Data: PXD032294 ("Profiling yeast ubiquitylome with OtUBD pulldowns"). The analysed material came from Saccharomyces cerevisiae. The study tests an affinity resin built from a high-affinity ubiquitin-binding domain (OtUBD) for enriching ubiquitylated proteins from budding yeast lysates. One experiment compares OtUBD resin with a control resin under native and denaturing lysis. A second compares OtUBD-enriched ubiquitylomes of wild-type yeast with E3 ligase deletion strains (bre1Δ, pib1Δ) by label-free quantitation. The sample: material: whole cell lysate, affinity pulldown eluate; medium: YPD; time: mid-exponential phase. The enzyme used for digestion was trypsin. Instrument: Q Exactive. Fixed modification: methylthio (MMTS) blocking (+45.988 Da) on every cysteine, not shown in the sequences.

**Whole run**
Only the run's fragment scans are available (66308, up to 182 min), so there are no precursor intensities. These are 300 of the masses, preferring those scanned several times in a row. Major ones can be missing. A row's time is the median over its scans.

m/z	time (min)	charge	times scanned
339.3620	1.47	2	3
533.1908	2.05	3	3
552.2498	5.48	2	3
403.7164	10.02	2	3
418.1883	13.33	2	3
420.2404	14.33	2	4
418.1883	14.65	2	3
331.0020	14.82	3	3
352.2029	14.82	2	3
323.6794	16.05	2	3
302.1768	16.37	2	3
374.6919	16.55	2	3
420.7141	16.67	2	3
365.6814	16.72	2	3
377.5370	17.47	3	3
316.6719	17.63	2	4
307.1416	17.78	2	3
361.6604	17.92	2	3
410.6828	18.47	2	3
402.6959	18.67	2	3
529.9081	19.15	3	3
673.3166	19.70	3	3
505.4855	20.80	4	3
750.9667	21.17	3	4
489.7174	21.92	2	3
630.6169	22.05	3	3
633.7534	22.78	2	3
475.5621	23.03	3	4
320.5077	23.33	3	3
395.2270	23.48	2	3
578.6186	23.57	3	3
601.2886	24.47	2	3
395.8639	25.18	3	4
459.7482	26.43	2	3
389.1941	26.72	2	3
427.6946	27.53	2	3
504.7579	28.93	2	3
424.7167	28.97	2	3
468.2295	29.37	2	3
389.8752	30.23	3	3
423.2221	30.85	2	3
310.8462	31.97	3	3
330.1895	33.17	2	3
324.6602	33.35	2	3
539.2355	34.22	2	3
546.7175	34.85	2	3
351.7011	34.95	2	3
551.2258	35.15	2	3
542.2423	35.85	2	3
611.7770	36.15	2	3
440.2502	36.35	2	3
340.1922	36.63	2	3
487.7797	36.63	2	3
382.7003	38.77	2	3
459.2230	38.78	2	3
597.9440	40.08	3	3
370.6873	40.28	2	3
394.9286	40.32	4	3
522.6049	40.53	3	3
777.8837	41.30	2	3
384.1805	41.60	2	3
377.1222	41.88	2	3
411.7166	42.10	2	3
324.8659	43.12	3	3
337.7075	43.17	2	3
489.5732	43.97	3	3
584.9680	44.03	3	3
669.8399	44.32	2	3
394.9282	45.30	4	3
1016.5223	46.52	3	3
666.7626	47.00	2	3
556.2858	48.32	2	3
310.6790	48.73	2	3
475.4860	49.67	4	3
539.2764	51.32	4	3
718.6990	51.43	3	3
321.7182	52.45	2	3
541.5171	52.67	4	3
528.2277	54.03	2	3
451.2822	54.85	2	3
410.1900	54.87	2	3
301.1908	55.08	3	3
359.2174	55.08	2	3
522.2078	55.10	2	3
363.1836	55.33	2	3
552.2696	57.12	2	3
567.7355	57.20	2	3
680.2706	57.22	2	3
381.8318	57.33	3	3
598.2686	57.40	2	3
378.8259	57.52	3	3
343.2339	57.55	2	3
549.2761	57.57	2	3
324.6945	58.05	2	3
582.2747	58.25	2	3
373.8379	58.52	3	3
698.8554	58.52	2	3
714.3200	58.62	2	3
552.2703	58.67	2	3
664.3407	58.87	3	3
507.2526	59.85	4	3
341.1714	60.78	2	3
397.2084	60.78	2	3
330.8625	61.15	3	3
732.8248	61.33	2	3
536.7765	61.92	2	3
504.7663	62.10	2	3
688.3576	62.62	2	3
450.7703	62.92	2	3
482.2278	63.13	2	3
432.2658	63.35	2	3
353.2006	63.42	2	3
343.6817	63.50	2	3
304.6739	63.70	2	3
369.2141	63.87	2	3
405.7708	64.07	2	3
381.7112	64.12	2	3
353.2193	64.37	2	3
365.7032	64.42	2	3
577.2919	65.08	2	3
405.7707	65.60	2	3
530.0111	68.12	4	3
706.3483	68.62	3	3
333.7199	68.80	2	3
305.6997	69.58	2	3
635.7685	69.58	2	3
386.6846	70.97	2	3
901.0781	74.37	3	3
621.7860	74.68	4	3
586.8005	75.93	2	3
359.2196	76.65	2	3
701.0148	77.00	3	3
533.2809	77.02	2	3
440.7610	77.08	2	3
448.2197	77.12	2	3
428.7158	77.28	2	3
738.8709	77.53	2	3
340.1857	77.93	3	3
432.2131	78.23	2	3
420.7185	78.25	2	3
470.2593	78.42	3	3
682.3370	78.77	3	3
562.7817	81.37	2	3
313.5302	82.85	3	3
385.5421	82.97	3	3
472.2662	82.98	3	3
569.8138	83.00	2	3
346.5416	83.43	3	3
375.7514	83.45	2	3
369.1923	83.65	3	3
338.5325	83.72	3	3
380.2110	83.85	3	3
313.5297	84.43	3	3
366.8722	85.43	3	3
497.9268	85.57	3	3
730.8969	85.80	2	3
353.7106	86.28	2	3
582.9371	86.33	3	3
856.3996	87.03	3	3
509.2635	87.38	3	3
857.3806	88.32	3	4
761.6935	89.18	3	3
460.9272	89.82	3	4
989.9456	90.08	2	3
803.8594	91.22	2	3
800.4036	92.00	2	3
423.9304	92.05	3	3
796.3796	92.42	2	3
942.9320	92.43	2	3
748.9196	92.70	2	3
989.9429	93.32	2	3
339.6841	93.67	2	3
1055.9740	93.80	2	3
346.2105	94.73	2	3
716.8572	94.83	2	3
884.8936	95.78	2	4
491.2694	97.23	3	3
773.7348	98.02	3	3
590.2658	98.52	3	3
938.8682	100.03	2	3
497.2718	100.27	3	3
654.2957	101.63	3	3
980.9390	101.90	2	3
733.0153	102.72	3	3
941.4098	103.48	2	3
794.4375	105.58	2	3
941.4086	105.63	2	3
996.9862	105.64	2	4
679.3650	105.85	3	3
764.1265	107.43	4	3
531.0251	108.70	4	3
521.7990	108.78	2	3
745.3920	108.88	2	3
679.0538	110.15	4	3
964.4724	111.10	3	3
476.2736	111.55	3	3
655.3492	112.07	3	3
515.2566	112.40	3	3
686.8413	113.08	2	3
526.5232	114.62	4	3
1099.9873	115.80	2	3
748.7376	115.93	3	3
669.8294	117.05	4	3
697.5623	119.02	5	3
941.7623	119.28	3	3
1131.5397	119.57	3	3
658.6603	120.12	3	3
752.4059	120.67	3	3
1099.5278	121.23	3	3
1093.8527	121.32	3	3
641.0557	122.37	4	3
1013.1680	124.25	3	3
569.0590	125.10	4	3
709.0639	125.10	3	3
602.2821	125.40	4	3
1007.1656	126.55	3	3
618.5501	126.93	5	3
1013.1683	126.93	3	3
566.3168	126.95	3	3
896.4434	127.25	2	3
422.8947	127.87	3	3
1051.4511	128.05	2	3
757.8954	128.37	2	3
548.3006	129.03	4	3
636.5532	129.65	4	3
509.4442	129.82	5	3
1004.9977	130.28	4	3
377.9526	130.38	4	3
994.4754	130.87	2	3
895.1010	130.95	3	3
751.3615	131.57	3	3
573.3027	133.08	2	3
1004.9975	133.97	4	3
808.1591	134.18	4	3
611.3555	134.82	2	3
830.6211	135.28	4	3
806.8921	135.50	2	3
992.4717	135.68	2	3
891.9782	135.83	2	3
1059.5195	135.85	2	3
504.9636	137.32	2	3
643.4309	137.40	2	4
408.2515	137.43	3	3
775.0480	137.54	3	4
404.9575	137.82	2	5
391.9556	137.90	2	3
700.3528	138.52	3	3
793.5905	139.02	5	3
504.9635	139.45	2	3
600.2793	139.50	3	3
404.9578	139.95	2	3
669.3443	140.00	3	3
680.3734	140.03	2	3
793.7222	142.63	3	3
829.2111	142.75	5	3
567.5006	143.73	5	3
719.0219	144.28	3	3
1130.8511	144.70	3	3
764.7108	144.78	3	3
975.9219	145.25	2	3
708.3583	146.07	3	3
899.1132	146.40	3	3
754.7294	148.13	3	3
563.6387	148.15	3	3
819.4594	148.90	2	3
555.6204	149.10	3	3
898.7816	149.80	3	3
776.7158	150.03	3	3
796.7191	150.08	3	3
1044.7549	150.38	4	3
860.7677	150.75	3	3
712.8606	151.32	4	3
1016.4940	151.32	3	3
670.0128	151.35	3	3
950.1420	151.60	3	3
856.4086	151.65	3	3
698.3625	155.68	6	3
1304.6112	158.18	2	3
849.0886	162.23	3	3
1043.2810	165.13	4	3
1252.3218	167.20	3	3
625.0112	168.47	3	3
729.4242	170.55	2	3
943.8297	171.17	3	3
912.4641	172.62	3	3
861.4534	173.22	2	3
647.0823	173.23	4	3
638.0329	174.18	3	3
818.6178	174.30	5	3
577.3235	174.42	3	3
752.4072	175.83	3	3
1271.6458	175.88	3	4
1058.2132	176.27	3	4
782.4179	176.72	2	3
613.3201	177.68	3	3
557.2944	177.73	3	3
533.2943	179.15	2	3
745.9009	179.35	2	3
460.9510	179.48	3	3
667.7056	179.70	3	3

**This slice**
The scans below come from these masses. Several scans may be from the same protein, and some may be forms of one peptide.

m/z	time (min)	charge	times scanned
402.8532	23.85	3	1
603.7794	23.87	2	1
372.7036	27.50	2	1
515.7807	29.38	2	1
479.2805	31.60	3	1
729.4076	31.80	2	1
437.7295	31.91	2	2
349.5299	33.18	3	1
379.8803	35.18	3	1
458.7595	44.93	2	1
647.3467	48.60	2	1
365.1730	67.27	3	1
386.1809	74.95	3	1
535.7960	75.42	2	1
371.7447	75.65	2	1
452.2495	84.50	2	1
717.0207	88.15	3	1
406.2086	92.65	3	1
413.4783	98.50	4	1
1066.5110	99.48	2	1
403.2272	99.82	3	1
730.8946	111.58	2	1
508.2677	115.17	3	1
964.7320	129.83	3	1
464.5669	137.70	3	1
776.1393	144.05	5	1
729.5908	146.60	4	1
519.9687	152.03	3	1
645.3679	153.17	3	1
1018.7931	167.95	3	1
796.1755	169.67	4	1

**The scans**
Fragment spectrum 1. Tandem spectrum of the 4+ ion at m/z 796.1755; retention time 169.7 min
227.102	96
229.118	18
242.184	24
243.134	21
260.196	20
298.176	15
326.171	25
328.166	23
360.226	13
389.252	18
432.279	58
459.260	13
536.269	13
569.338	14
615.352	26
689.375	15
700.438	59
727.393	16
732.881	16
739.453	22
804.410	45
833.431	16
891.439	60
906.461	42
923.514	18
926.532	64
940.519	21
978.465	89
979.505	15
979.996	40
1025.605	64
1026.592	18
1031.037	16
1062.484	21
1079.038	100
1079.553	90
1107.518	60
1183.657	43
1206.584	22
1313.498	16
Peptide candidates:
* LKFPTLPEVPTFFAEILTDRGDFDTAIK | fairly high
Fragment matches:
260.196: y(2)
432.279: y(4)
732.881: y(13) 2+
906.461: y(16) 2+
979.996: y(17) 2+
1079.038: y(19) 2+
242.184: b(2)
389.252: b(3)
700.438: b(6)
926.532: b(8)
1025.605: b(9)
569.338: b(5)-H2O
298.176: internal VPT
326.171: internal PEV
459.260: internal FPTL

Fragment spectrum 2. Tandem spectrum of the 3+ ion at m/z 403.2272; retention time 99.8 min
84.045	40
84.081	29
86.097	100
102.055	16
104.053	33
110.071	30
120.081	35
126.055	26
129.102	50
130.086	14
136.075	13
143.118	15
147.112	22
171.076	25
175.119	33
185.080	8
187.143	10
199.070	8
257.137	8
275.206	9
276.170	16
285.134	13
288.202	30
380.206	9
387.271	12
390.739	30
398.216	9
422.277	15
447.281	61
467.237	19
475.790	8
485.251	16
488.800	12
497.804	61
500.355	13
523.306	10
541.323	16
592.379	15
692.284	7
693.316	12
Peptide candidates:
* HFLSMGIFKK | high
Fragment matches:
147.112: y(1)
275.206: y(2)
422.277: y(3)
592.379: y(5)
285.134: b(2)
398.216: b(3)
485.251: b(4)
467.237: b(8) 2+
129.102: y(1)-H2O
130.086: y(1)-NH3
380.206: b(3)-H2O
257.137: a(2)
84.081: Imm-K-NH3
86.097: Imm-L/I
104.053: Imm-M
110.071: Imm-H
120.081: Imm-F

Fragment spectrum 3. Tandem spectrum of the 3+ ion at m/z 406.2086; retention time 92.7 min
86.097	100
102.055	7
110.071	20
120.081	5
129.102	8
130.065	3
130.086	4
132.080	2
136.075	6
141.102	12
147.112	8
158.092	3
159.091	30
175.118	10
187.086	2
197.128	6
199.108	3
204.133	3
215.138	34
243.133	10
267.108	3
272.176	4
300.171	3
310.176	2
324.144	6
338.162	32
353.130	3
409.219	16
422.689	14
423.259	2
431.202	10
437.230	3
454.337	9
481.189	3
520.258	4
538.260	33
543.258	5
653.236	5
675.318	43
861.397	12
Peptide candidates:
* LELWHEAYR | high
Fragment matches:
175.118: y(1)
409.219: y(3)
538.260: y(4)
675.318: y(5)
338.162: y(5) 2+
861.397: y(6)
431.202: y(6) 2+
243.133: b(2)
158.092: y(1)-NH3
422.689: y(6)-NH3 2+
543.258: y(8)-H2O 2+
215.138: a(2)
267.108: internal HE
272.176: internal LW-CO
300.171: internal LW
324.144: internal WH
437.230: internal LWH
86.097: Imm-L/I
102.055: Imm-E
110.071: Imm-H
136.075: Imm-Y
159.091: Imm-W

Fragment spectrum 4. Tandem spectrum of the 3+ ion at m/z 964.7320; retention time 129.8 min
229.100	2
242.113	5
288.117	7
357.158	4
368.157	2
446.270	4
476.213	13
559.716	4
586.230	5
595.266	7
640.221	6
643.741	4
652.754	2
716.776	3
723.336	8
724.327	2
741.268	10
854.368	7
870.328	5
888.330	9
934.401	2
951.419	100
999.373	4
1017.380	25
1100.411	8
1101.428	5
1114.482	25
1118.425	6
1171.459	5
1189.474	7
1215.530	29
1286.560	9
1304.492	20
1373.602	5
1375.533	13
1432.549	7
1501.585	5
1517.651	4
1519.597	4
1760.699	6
Peptide candidates:
* [Acetyl]-SDEEHTFETADAGSSATYPMQCSALR | high
Fragment matches:
446.270: y(4)
595.266: y(5)
854.368: y(7)
951.419: y(8)
476.213: y(8) 2+
1114.482: y(9)
1215.530: y(10)
1286.560: y(11)
1373.602: y(12)
1517.651: y(14)
640.221: b(5)
741.268: b(6)
888.330: b(7)
1017.380: b(8)
1118.425: b(9)
559.716: b(9) 2+
1189.474: b(10)
1304.492: b(11)
652.754: b(11) 2+
1375.533: b(12)
1432.549: b(13)
716.776: b(13) 2+
934.401: y(8)-NH3
870.328: b(7)-H2O
999.373: b(8)-H2O
1100.411: b(9)-H2O
1171.459: b(10)-H2O
586.230: b(10)-H2O 2+
643.741: b(11)-H2O 2+
1760.699: b(17)-H2O
229.100: internal PM
288.117: internal TAD
357.158: internal PMQ
368.157: internal EHT

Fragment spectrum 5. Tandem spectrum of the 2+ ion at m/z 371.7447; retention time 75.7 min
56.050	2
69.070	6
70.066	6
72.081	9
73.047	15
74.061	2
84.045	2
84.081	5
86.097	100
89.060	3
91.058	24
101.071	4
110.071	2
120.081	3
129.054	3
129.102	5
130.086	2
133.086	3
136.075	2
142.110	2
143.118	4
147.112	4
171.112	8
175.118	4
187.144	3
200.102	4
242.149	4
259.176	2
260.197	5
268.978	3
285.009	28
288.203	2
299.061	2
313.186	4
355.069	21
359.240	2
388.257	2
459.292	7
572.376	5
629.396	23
Peptide candidates:
* IGLAQLK | high
Fragment matches:
147.112: y(1)
260.197: y(2)
388.257: y(3)
459.292: y(4)
572.376: y(5)
629.396: y(6)
171.112: b(2)
129.102: y(1)-H2O
130.086: y(1)-NH3
143.118: a(2)
200.102: internal AQ
242.149: internal QL
313.186: internal LAQ
84.045: Imm-Q-NH3
84.081: Imm-K-NH3
86.097: Imm-L/I
101.071: Imm-Q

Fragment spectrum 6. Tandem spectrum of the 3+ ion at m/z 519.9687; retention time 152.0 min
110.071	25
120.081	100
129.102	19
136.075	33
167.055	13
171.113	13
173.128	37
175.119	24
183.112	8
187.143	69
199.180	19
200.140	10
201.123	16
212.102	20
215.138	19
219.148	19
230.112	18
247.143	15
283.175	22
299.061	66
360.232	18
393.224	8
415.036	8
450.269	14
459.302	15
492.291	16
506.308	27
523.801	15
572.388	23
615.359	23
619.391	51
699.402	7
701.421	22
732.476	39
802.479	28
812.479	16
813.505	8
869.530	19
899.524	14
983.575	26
Peptide candidates:
* GATVFVNHLLLFAR | high
Fragment matches:
175.119: y(1)
393.224: y(3)
506.308: y(4)
619.391: y(5)
732.476: y(6)
869.530: y(7)
983.575: y(8)
492.291: y(8) 2+
615.359: y(10) 2+
230.112: b(3)
212.102: b(3)-H2O
173.128: internal TV-CO
183.112: internal TV-H2O
201.123: internal TV
219.148: internal VF-CO
247.143: internal VF
110.071: Imm-H
120.081: Imm-F

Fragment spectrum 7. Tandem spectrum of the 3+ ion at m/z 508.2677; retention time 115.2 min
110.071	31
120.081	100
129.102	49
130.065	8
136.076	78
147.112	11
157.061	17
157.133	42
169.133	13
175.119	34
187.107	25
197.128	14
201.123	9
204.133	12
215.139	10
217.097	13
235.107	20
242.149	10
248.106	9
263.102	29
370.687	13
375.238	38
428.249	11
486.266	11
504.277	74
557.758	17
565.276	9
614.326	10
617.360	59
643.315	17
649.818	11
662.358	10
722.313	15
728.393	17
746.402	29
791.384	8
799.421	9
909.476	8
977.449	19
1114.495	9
Peptide candidates:
* AIKDWYEIESIR | high
Fragment matches:
175.119: y(1)
375.238: y(3)
504.277: y(4)
617.360: y(5)
746.402: y(6)
428.249: b(4)
614.326: b(5)
486.266: y(4)-H2O
728.393: y(6)-H2O
157.133: a(2)
201.123: internal SI
136.076: Imm-Y

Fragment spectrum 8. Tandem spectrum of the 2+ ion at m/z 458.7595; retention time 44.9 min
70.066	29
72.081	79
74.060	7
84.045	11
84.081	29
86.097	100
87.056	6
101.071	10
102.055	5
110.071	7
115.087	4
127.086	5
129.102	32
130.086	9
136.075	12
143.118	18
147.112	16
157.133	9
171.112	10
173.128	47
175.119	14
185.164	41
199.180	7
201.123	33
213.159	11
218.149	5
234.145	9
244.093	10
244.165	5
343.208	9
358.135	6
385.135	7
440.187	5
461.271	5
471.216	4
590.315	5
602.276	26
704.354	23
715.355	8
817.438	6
Peptide candidates:
* VLNENLSK | high
Fragment matches:
147.112: y(1)
234.145: y(2)
461.271: y(4)
590.315: y(5)
704.354: y(6)
817.438: y(7)
213.159: b(2)
129.102: y(1)-H2O
130.086: y(1)-NH3
185.164: a(2)
173.128: internal LS-CO
201.123: internal LS
244.093: internal NE
358.135: internal NEN
471.216: internal LNEN
72.081: Imm-V
84.045: Imm-E-H2O
84.081: Imm-K-NH3
86.097: Imm-L/I
87.056: Imm-N
102.055: Imm-E

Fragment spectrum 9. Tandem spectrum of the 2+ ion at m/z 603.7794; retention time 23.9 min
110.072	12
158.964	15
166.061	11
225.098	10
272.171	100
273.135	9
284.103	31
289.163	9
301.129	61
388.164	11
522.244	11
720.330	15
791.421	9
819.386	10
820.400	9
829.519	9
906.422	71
Peptide candidates:
* YHSVSTQDNR | high
Fragment matches:
289.163: y(2)
720.330: y(6)
819.386: y(7)
906.422: y(8)
522.244: y(9) 2+
301.129: b(2)
388.164: b(3)
273.135: a(2)
225.098: internal HS
110.072: Imm-H

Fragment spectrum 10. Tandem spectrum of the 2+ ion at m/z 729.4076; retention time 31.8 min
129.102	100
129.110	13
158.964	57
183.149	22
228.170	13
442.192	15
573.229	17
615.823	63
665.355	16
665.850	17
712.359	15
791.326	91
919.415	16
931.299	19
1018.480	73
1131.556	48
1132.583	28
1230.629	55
Peptide candidates:
* KVVIVKPHDEGSK plus a sodium ion in place of a proton (+21.982 Da), site not determined | fairly high
Fragment matches:
442.192: y(4)
791.326: y(7)
919.415: y(8)
1018.480: y(9)
1131.556: y(10)
1230.629: y(11)
615.823: y(11) 2+
665.355: y(12) 2+
228.170: b(2)
129.102: y(1)-H2O

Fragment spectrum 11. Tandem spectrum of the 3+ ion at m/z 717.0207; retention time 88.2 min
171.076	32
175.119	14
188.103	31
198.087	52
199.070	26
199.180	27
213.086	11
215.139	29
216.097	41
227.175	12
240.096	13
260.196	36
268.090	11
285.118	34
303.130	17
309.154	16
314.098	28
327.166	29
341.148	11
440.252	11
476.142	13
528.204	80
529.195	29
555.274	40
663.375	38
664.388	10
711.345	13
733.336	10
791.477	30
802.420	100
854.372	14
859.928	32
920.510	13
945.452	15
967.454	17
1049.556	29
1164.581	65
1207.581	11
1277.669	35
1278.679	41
Peptide candidates:
* QSSQDPTQLDEEKFNAAIK | high
Fragment matches:
260.196: y(2)
663.375: y(6)
791.477: y(7)
920.510: y(8)
1049.556: y(9)
1164.581: y(10)
1277.669: y(11)
802.420: y(14) 2+
859.928: y(15) 2+
216.097: b(2)
303.130: b(3)
198.087: b(2)-H2O
199.070: b(2)-NH3
285.118: b(3)-H2O
528.204: b(5)-H2O
854.372: b(8)-H2O
967.454: b(9)-H2O
188.103: a(2)
711.345: prec-NH3 3+
213.086: internal DP
309.154: internal PTQ-H2O
327.166: internal PTQ
555.274: internal PTQLD
1278.679: y(11) M+1

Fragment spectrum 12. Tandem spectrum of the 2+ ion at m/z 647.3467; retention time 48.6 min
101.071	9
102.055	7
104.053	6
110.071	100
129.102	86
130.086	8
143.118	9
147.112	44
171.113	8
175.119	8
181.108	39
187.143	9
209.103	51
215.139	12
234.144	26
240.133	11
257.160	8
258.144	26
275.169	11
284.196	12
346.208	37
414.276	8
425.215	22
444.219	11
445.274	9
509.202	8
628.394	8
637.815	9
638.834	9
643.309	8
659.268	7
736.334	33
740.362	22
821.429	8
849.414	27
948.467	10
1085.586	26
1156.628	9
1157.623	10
Peptide candidates:
* HADANVQLVAQK | high
Fragment matches:
147.112: y(1)
275.169: y(2)
346.208: y(3)
445.274: y(4)
1085.586: y(10)
1156.628: y(11)
209.103: b(2)
509.202: b(5)
736.334: b(7)
849.414: b(8)
425.215: b(8) 2+
129.102: y(1)-H2O
130.086: y(1)-NH3
257.160: y(2)-H2O
258.144: y(2)-NH3
181.108: a(2)
638.834: prec-NH3 2+
143.118: internal VA-CO
171.113: internal VA
284.196: internal LVA
101.071: Imm-Q
110.071: Imm-H
1157.623: y(11) M+1

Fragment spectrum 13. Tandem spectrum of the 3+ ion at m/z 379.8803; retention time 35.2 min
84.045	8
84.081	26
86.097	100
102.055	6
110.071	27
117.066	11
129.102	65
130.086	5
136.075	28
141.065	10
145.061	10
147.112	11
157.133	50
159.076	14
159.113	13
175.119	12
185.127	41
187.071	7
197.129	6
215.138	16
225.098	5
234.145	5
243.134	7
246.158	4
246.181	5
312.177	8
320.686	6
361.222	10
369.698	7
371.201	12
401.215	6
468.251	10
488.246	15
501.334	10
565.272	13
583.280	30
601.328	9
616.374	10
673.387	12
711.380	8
Peptide candidates:
* ALEIKPDHSK | high
Fragment matches:
147.112: y(1)
234.145: y(2)
371.201: y(3)
583.280: y(5)
711.380: y(6)
185.127: b(2)
129.102: y(1)-H2O
130.086: y(1)-NH3
565.272: y(5)-H2O
468.251: y(8)-H2O 2+
157.133: a(2)
215.138: internal LE-CO
225.098: internal HS
243.134: internal LE
84.045: Imm-E-H2O
84.081: Imm-K-NH3
86.097: Imm-L/I
102.055: Imm-E
110.071: Imm-H

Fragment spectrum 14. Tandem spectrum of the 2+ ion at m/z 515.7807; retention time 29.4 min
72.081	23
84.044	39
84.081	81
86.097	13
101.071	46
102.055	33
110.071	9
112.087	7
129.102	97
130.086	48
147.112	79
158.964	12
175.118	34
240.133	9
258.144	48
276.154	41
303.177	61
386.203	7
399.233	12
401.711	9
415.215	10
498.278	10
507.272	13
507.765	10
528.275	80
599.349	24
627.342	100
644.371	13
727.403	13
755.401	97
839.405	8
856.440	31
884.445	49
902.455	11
Peptide candidates:
* RLEEVQEK | high
Fragment matches:
147.112: y(1)
276.154: y(2)
399.233: b(3)
528.275: b(4)
627.342: b(5)
755.401: b(6)
884.445: b(7)
129.102: y(1)-H2O
130.086: y(1)-NH3
258.144: y(2)-H2O
386.203: y(3)-H2O
856.440: y(7)-H2O
599.349: a(5)
727.403: a(6)
72.081: Imm-V
84.044: Imm-E-H2O
84.081: Imm-K-NH3
86.097: Imm-L/I
101.071: Imm-Q
102.055: Imm-E
112.087: Imm-R-NH3

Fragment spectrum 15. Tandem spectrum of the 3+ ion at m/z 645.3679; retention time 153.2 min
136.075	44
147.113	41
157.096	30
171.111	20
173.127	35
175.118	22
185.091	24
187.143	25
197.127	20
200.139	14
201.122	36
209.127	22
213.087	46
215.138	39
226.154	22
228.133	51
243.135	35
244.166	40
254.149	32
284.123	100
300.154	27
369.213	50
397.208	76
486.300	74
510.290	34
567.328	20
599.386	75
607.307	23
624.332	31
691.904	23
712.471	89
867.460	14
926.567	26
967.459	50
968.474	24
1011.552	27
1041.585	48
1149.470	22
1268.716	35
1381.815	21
Peptide candidates:
* GVPDAIINLDDVLINKPK | high
Fragment matches:
147.113: y(1)
244.166: y(2)
486.300: y(4)
599.386: y(5)
712.471: y(6)
926.567: y(8)
1041.585: y(9)
1268.716: y(11)
1381.815: y(12)
157.096: b(2)
254.149: b(3)
226.154: a(3)
284.123: internal PDA
300.154: internal DAI
397.208: internal PDAI
510.290: internal PDAII
624.332: internal PDAIIN

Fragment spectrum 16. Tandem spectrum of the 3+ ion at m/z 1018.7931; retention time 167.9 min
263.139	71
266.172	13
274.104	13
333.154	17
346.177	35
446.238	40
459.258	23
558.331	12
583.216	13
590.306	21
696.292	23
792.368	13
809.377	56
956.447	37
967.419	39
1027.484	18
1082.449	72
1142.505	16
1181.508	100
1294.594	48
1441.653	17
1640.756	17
Peptide candidates:
* ENSHDLIFADGESPTFIVDCLDNLESK | fairly high
Fragment matches:
590.306: y(5)
967.419: y(8)
1082.449: y(9)
1181.508: y(10)
1294.594: y(11)
1441.653: y(12)
583.216: b(5)
696.292: b(6)
809.377: b(7)
956.447: b(8)
1027.484: b(9)
1142.505: b(10)
274.104: internal GES
346.177: internal PTF
459.258: internal PTFI

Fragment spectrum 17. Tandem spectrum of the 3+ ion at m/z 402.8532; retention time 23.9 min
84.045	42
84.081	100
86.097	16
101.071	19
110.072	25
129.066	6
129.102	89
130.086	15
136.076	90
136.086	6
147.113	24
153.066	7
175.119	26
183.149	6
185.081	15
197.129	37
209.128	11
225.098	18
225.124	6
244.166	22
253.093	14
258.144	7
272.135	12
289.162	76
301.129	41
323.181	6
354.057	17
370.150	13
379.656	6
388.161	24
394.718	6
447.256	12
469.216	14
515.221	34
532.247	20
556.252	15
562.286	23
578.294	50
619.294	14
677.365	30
Same neutral mass as scan 9, in a different charge state and at about the same time. Recurring here: scan 9's b(2), b(3) and y(2).
Peptide candidates:
* YHSVSTQDNR | high
Fragment matches:
175.119: y(1)
289.162: y(2)
532.247: y(4)
301.129: b(2)
388.161: b(3)
272.135: y(2)-NH3
515.221: y(4)-NH3
370.150: b(3)-H2O
469.216: b(4)-H2O
556.252: b(5)-H2O
84.045: Imm-Q-NH3
101.071: Imm-Q
110.072: Imm-H
136.076: Imm-Y

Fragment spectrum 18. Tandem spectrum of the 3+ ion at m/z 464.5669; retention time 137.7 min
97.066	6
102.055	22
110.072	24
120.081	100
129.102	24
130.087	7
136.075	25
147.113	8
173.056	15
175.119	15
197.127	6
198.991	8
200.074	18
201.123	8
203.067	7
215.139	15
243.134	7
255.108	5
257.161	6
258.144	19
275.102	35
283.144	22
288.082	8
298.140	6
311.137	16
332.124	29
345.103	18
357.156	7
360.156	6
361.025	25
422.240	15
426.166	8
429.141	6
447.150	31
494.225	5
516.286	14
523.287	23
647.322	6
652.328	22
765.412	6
Peptide candidates:
* FYDSILETFQK via the M+1 peak | high
Fragment matches:
147.113: y(1)
422.240: y(3)
523.287: y(4)
652.328: y(5)
765.412: y(6)
311.137: b(2)
426.166: b(3)
129.102: y(1)-H2O
130.087: y(1)-NH3
257.161: y(2)-H2O
258.144: y(2)-NH3
283.144: a(2)
201.123: internal SI
203.067: internal DS
215.139: internal LE-CO
243.134: internal LE
102.055: Imm-E
120.081: Imm-F
136.075: Imm-Y

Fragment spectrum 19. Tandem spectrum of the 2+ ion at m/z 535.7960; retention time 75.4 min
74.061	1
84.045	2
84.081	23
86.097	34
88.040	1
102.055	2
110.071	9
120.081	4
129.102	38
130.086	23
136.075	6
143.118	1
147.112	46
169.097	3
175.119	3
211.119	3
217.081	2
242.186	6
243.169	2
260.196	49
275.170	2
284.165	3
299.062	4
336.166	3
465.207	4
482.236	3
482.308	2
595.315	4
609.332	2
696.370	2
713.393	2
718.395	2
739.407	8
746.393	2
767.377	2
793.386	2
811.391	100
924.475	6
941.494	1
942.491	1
Peptide candidates:
* KIYYNELK | low
Fragment matches:
147.112: y(1)
260.196: y(2)
942.491: y(7)
242.186: b(2)
811.391: b(6)
924.475: b(7)
129.102: y(1)-H2O
130.086: y(1)-NH3
243.169: y(2)-NH3
793.386: b(6)-H2O
84.045: Imm-E-H2O
84.081: Imm-K-NH3
86.097: Imm-L/I
102.055: Imm-E
136.075: Imm-Y

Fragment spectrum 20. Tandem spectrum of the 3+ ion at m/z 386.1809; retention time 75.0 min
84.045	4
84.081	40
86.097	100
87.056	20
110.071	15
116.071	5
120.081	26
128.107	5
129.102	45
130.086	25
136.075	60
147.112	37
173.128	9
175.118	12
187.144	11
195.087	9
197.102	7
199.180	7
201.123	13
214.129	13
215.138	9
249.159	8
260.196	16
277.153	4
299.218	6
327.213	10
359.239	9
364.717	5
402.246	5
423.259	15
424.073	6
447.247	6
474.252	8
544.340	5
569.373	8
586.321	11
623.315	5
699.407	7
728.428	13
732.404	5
Peptide candidates:
* NCGHIYYIK | high
Fragment matches:
147.112: y(1)
260.196: y(2)
423.259: y(3)
586.321: y(4)
699.407: y(5)
447.247: y(7) 2+
129.102: y(1)-H2O
130.086: y(1)-NH3
87.056: a(1)
195.087: internal GH
249.159: internal IY-CO
277.153: internal IY
84.081: Imm-K-NH3
86.097: Imm-L/I
110.071: Imm-H
136.075: Imm-Y

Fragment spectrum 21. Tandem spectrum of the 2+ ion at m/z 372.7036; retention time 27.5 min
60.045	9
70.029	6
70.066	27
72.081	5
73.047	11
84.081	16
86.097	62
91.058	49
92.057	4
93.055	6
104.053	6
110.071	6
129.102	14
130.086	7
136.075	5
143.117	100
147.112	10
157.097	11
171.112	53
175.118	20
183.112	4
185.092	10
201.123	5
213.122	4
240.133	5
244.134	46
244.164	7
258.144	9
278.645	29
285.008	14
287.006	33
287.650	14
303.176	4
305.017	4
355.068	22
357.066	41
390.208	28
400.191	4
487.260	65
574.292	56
Peptide candidates:
* GLSPSQR | high
Fragment matches:
175.118: y(1)
303.176: y(2)
390.208: y(3)
487.260: y(4)
244.134: y(4) 2+
574.292: y(5)
287.650: y(5) 2+
171.112: b(2)
258.144: b(3)
278.645: y(5)-H2O 2+
240.133: b(3)-H2O
143.117: a(2)
157.097: internal SP-CO
183.112: internal LS-H2O
185.092: internal SP
201.123: internal LS
60.045: Imm-S
70.066: Imm-P
86.097: Imm-L/I

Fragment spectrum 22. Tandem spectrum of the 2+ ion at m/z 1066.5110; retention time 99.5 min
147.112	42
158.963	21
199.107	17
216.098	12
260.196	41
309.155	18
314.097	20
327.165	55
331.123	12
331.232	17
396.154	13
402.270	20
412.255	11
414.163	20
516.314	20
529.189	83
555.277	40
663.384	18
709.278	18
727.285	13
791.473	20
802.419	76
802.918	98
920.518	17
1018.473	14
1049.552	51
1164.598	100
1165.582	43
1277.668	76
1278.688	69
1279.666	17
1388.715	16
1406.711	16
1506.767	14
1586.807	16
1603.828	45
Relative to scan 11, this peptide measures about 17.03 Da lighter. Recurring here: that scan's y(2), y(6), y(7), y(8), y(9), y(10), y(11) and y(14) 2+.
Peptide candidates:
* [Gln->pyro-Glu]-QSSQDPTQLDEEKFNAAIK | high
Fragment matches:
147.112: y(1)
260.196: y(2)
331.232: y(3)
402.270: y(4)
516.314: y(5)
663.384: y(6)
791.473: y(7)
920.518: y(8)
1049.552: y(9)
1164.598: y(10)
1277.668: y(11)
1506.767: y(13)
1603.828: y(14)
802.419: y(14) 2+
414.163: b(4)
529.189: b(5)
727.285: b(7)
1388.715: y(12)-NH3
1586.807: y(14)-NH3
396.154: b(4)-H2O
709.278: b(7)-H2O
199.107: internal PT
216.098: internal SQ
309.155: internal PTQ-H2O
327.165: internal PTQ
331.123: internal SQD
555.277: internal PTQLD
802.918: y(14) 2+ M+1

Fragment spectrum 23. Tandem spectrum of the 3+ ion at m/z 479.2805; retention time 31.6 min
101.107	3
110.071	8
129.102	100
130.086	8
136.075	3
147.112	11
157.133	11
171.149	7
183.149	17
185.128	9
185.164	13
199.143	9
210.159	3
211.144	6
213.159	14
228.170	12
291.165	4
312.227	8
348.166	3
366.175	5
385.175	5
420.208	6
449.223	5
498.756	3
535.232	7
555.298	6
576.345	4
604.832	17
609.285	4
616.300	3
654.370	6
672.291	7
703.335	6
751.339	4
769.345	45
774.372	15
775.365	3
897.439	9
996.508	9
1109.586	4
Against scan 10, the neutral mass is about 21.98 Da lighter. The peaks in common include scan 10's b(2). Shifted by that mass: that scan's y(4) to 420.208, y(7) to 769.345, y(8) to 897.439, y(9) to 996.508, y(10) to 1109.586.
Peptide candidates:
* KVVIVKPHDEGSK | high
Fragment matches:
147.112: y(1)
291.165: y(3)
420.208: y(4)
535.232: y(5)
672.291: y(6)
769.345: y(7)
385.175: y(7) 2+
897.439: y(8)
449.223: y(8) 2+
996.508: y(9)
498.756: y(9) 2+
1109.586: y(10)
555.298: y(10) 2+
604.832: y(11) 2+
654.370: y(12) 2+
228.170: b(2)
129.102: y(1)-H2O
130.086: y(1)-NH3
751.339: y(7)-H2O
210.159: b(2)-H2O
211.144: b(2)-NH3
101.107: a(1)
171.149: internal VV-CO
185.164: internal VI-CO
199.143: internal VV
213.159: internal VI
312.227: internal VVI
110.071: Imm-H

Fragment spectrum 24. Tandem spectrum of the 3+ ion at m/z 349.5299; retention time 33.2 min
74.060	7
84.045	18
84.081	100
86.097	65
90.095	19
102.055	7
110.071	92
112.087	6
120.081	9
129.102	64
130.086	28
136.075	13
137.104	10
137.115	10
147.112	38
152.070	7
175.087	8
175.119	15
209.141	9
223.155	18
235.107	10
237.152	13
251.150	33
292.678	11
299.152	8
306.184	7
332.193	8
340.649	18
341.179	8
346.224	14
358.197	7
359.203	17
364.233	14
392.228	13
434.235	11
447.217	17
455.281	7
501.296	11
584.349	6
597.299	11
Peptide candidates:
* HILHVN[Deamidated]GQK | high
Fragment matches:
147.112: y(1)
74.060: y(1) 2+
332.193: y(3)
447.217: y(4)
251.150: b(2)
364.233: b(3)
501.296: b(4)
358.197: b(6) 2+
129.102: y(1)-H2O
130.086: y(1)-NH3
346.224: b(3)-H2O
223.155: a(2)
84.045: Imm-Q-NH3
84.081: Imm-K-NH3
86.097: Imm-L/I
110.071: Imm-H

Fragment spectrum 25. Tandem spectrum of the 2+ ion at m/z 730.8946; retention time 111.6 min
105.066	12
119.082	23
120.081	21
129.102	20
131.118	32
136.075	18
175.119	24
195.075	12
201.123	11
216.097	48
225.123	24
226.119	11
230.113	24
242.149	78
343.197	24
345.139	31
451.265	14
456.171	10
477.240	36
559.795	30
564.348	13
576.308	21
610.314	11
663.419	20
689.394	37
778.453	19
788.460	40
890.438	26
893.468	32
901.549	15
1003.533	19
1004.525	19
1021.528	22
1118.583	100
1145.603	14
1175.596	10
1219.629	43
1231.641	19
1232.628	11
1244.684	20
Peptide candidates:
* LQTPQDDVLYLR | fairly high
Fragment matches:
175.119: y(1)
451.265: y(3)
564.348: y(4)
663.419: y(5)
893.468: y(7)
1021.528: y(8)
1118.583: y(9)
559.795: y(9) 2+
1219.629: y(10)
610.314: y(10) 2+
242.149: b(2)
343.197: b(3)
225.123: b(2)-NH3
226.119: internal PQ
230.113: internal QT
456.171: internal PQDD
136.075: Imm-Y

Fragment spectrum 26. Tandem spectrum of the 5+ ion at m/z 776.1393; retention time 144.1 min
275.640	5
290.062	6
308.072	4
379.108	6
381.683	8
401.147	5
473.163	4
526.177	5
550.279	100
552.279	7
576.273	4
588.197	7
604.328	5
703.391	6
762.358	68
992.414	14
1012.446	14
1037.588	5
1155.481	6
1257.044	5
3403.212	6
Peptide candidates:
* ASCAFYPHGLGHM[Oxidation]LGLDVHDVGGNPNYDDPDPMFR | low
Fragment matches:
550.279: y(4)
275.640: y(4) 2+
762.358: y(6)
381.683: y(6) 2+
992.414: y(8)
1155.481: y(9)
308.072: b(3)
379.108: b(4)
526.177: b(5)
290.062: b(3)-H2O

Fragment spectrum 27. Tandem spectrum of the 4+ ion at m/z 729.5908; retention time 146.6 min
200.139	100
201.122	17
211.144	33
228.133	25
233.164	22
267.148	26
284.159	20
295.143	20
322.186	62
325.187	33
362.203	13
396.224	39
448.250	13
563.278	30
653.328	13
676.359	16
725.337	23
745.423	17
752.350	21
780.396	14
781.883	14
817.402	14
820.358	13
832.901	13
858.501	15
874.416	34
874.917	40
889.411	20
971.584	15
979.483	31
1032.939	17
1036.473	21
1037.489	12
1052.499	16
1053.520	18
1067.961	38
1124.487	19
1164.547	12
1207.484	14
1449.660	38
Peptide candidates:
* ISTAFFIAGEELEGNKYCDTNKDFR via the M+1 peak | low
Fragment matches:
322.186: y(2)
780.396: y(6)
1207.484: y(9)
1124.487: y(19) 2+
201.122: b(2)
1067.961: b(19) 2+
284.159: b(3)-H2O

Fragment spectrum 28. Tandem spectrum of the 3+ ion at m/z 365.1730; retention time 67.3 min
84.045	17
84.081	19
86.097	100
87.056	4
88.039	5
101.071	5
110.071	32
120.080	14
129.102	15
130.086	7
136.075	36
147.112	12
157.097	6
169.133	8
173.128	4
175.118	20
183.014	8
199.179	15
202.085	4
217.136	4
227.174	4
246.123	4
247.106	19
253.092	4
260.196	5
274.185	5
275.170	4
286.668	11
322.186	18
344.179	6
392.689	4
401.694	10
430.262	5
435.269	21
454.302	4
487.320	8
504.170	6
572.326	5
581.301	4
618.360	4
Peptide candidates:
* QYDDHLFR | high
Fragment matches:
175.118: y(1)
322.186: y(2)
435.269: y(3)
572.326: y(4)
286.668: y(4) 2+
344.179: y(5) 2+
401.694: y(6) 2+
392.689: y(6)-H2O 2+
504.170: b(4)-H2O
101.071: a(1)
253.092: internal DH
84.045: Imm-Q-NH3
86.097: Imm-L/I
88.039: Imm-D
110.071: Imm-H
120.080: Imm-F
136.075: Imm-Y

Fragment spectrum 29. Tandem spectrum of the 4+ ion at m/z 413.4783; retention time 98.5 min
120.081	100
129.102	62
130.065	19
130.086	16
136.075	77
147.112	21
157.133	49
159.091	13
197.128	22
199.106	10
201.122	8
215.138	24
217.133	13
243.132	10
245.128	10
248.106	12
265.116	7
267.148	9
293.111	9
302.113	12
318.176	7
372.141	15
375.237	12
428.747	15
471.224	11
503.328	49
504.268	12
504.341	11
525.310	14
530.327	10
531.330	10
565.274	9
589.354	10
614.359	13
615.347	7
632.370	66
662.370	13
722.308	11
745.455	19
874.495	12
Relative to scan 7, the neutral mass is about 128.10 Da heavier. Shifted by that mass: scan 7's y(3) to 503.328 (y(4) here), y(4) to 632.370 (y(5) here), y(5) to 745.455 (y(6) here), y(6) to 874.495 (y(7) here).
Peptide candidates:
* AIKDWYEIESIRK | fairly high
Fragment matches:
147.112: y(1)
503.328: y(4)
632.370: y(5)
745.455: y(6)
874.495: y(7)
129.102: y(1)-H2O
130.086: y(1)-NH3
614.359: y(5)-H2O
615.347: y(5)-NH3
428.747: y(7)-H2O 2+
157.133: a(2)
201.122: internal SI
215.138: internal EI-CO
243.132: internal EI
265.116: internal YE-CO
293.111: internal YE
302.113: internal DW
136.075: Imm-Y
159.091: Imm-W

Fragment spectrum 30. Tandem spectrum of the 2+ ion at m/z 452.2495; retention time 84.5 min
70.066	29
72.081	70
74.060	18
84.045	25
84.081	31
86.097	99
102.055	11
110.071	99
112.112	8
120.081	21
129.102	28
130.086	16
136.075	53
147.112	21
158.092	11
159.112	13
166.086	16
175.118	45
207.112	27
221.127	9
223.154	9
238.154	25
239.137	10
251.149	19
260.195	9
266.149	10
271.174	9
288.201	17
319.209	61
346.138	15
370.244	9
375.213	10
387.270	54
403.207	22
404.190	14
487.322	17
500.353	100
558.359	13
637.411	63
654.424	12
Peptide candidates:
* [Gln->pyro-Glu]-QAYAVQLK | high
Fragment matches:
147.112: y(1)
260.195: y(2)
487.322: y(4)
558.359: y(5)
346.138: b(3)
129.102: y(1)-H2O
130.086: y(1)-NH3
370.244: y(3)-H2O
84.045: a(1)
72.081: Imm-V
84.081: Imm-K-NH3
86.097: Imm-L/I
136.075: Imm-Y

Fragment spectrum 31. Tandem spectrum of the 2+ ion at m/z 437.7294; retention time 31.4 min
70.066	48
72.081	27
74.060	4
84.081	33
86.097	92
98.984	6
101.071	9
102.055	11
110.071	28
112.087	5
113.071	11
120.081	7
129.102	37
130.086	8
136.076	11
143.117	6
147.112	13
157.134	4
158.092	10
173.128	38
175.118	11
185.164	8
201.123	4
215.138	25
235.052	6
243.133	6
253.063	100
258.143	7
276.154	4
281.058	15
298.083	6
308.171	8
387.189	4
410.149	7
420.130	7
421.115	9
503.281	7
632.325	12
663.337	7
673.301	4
Relative to scan 14, the neutral mass is about 156.10 Da lighter. Recurring here: that scan's y(1) and y(2). Shifted by that mass: that scan's b(3) to 243.133 (b(2) here).
Peptide candidates:
* LEEVQEK | fairly high
Fragment matches:
147.112: y(1)
276.154: y(2)
503.281: y(4)
632.325: y(5)
243.133: b(2)
129.102: y(1)-H2O
130.086: y(1)-NH3
258.143: y(2)-H2O
387.189: y(3)-NH3
215.138: a(2)
72.081: Imm-V
84.081: Imm-K-NH3
86.097: Imm-L/I
101.071: Imm-Q
102.055: Imm-E

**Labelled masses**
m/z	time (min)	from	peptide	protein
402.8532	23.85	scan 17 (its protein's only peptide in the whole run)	YHSVSTQDNR	YMD8 (rests on one peptide)
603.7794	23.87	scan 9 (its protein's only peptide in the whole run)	YHSVSTQDNR	YMD8 (rests on one peptide)
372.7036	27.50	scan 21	GLSPSQR	TOM71
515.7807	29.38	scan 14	RLEEVQEK	TOM71
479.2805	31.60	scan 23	KVVIVKPHDEGSK	RPL27A (or a close relative)
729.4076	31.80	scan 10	KVVIVKPHDEGSK and a sodium ion in place of a proton (+21.982 Da), position not fixed by the fragments	RPL27A (or a close relative)
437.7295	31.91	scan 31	LEEVQEK	TOM71
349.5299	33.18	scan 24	HILHVN[Deamidated]GQK	YLL032C
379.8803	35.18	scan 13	ALEIKPDHSK	TOM71
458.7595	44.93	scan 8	VLNENLSK	TOM71
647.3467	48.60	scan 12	HADANVQLVAQK	SYG1
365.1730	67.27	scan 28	QYDDHLFR	TCD1
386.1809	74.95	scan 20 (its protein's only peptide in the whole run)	NCGHIYYIK	TRM112 (rests on one peptide)
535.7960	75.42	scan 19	KIYYNELK (only a guess)	HEM14, if the peptide is right
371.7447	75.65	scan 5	IGLAQLK	TOM71
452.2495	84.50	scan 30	[Gln->pyro-Glu]-QAYAVQLK	TOM71
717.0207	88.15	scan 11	QSSQDPTQLDEEKFNAAIK	TOM71
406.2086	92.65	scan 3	LELWHEAYR	RPG1
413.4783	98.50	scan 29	AIKDWYEIESIRK	YFR006W
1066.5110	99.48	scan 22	[Gln->pyro-Glu]-QSSQDPTQLDEEKFNAAIK	TOM71
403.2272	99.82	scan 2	HFLSMGIFKK	YFR006W
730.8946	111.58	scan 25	LQTPQDDVLYLR	ALK1
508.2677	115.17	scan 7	AIKDWYEIESIR	YFR006W
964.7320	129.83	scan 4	[Acetyl]-SDEEHTFETADAGSSATYPMQCSALR	HYP2
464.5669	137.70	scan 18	FYDSILETFQK via the M+1 peak	TCD1
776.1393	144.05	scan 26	ASCAFYPHGLGHM[Oxidation]LGLDVHDVGGNPNYDDPDPMFR (uncertain)	YFR006W, if the peptide is right
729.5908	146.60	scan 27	ISTAFFIAGEELEGNKYCDTNKDFR via the M+1 peak (uncertain)	YFR006W, if the peptide is right
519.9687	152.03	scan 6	GATVFVNHLLLFAR	DPB4
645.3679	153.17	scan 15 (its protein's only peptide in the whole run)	GVPDAIINLDDVLINKPK	HLR1 (rests on one peptide)
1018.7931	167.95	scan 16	ENSHDLIFADGESPTFIVDCLDNLESK	TCD1
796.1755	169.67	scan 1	LKFPTLPEVPTFFAEILTDRGDFDTAIK	TOM71

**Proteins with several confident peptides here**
- Scans 1, 5, 8, 11, 13, 14, 21, 22, 30 and 31: 9 peptides of Protein TOM71 (TOM71, P38825). These scans cover residues 117-131, 187-196, 247-254, 474-501, 508-515, 533-551 and 568-574 of its 639 residues.
- Scans 2, 7 and 29: 3 peptides of Uncharacterized peptidase YFR006W (YFR006W, P43590). These scans cover residues 230-242 and 380-389 of its 535 residues. Scans 26 and 27 may belong here too.
- Scans 16, 18 and 28: 3 peptides of tRNA threonylcarbamoyladenosine dehydratase 1 (TCD1, P38756). These scans cover residues 47-54, 156-182 and 317-327 of its 429 residues.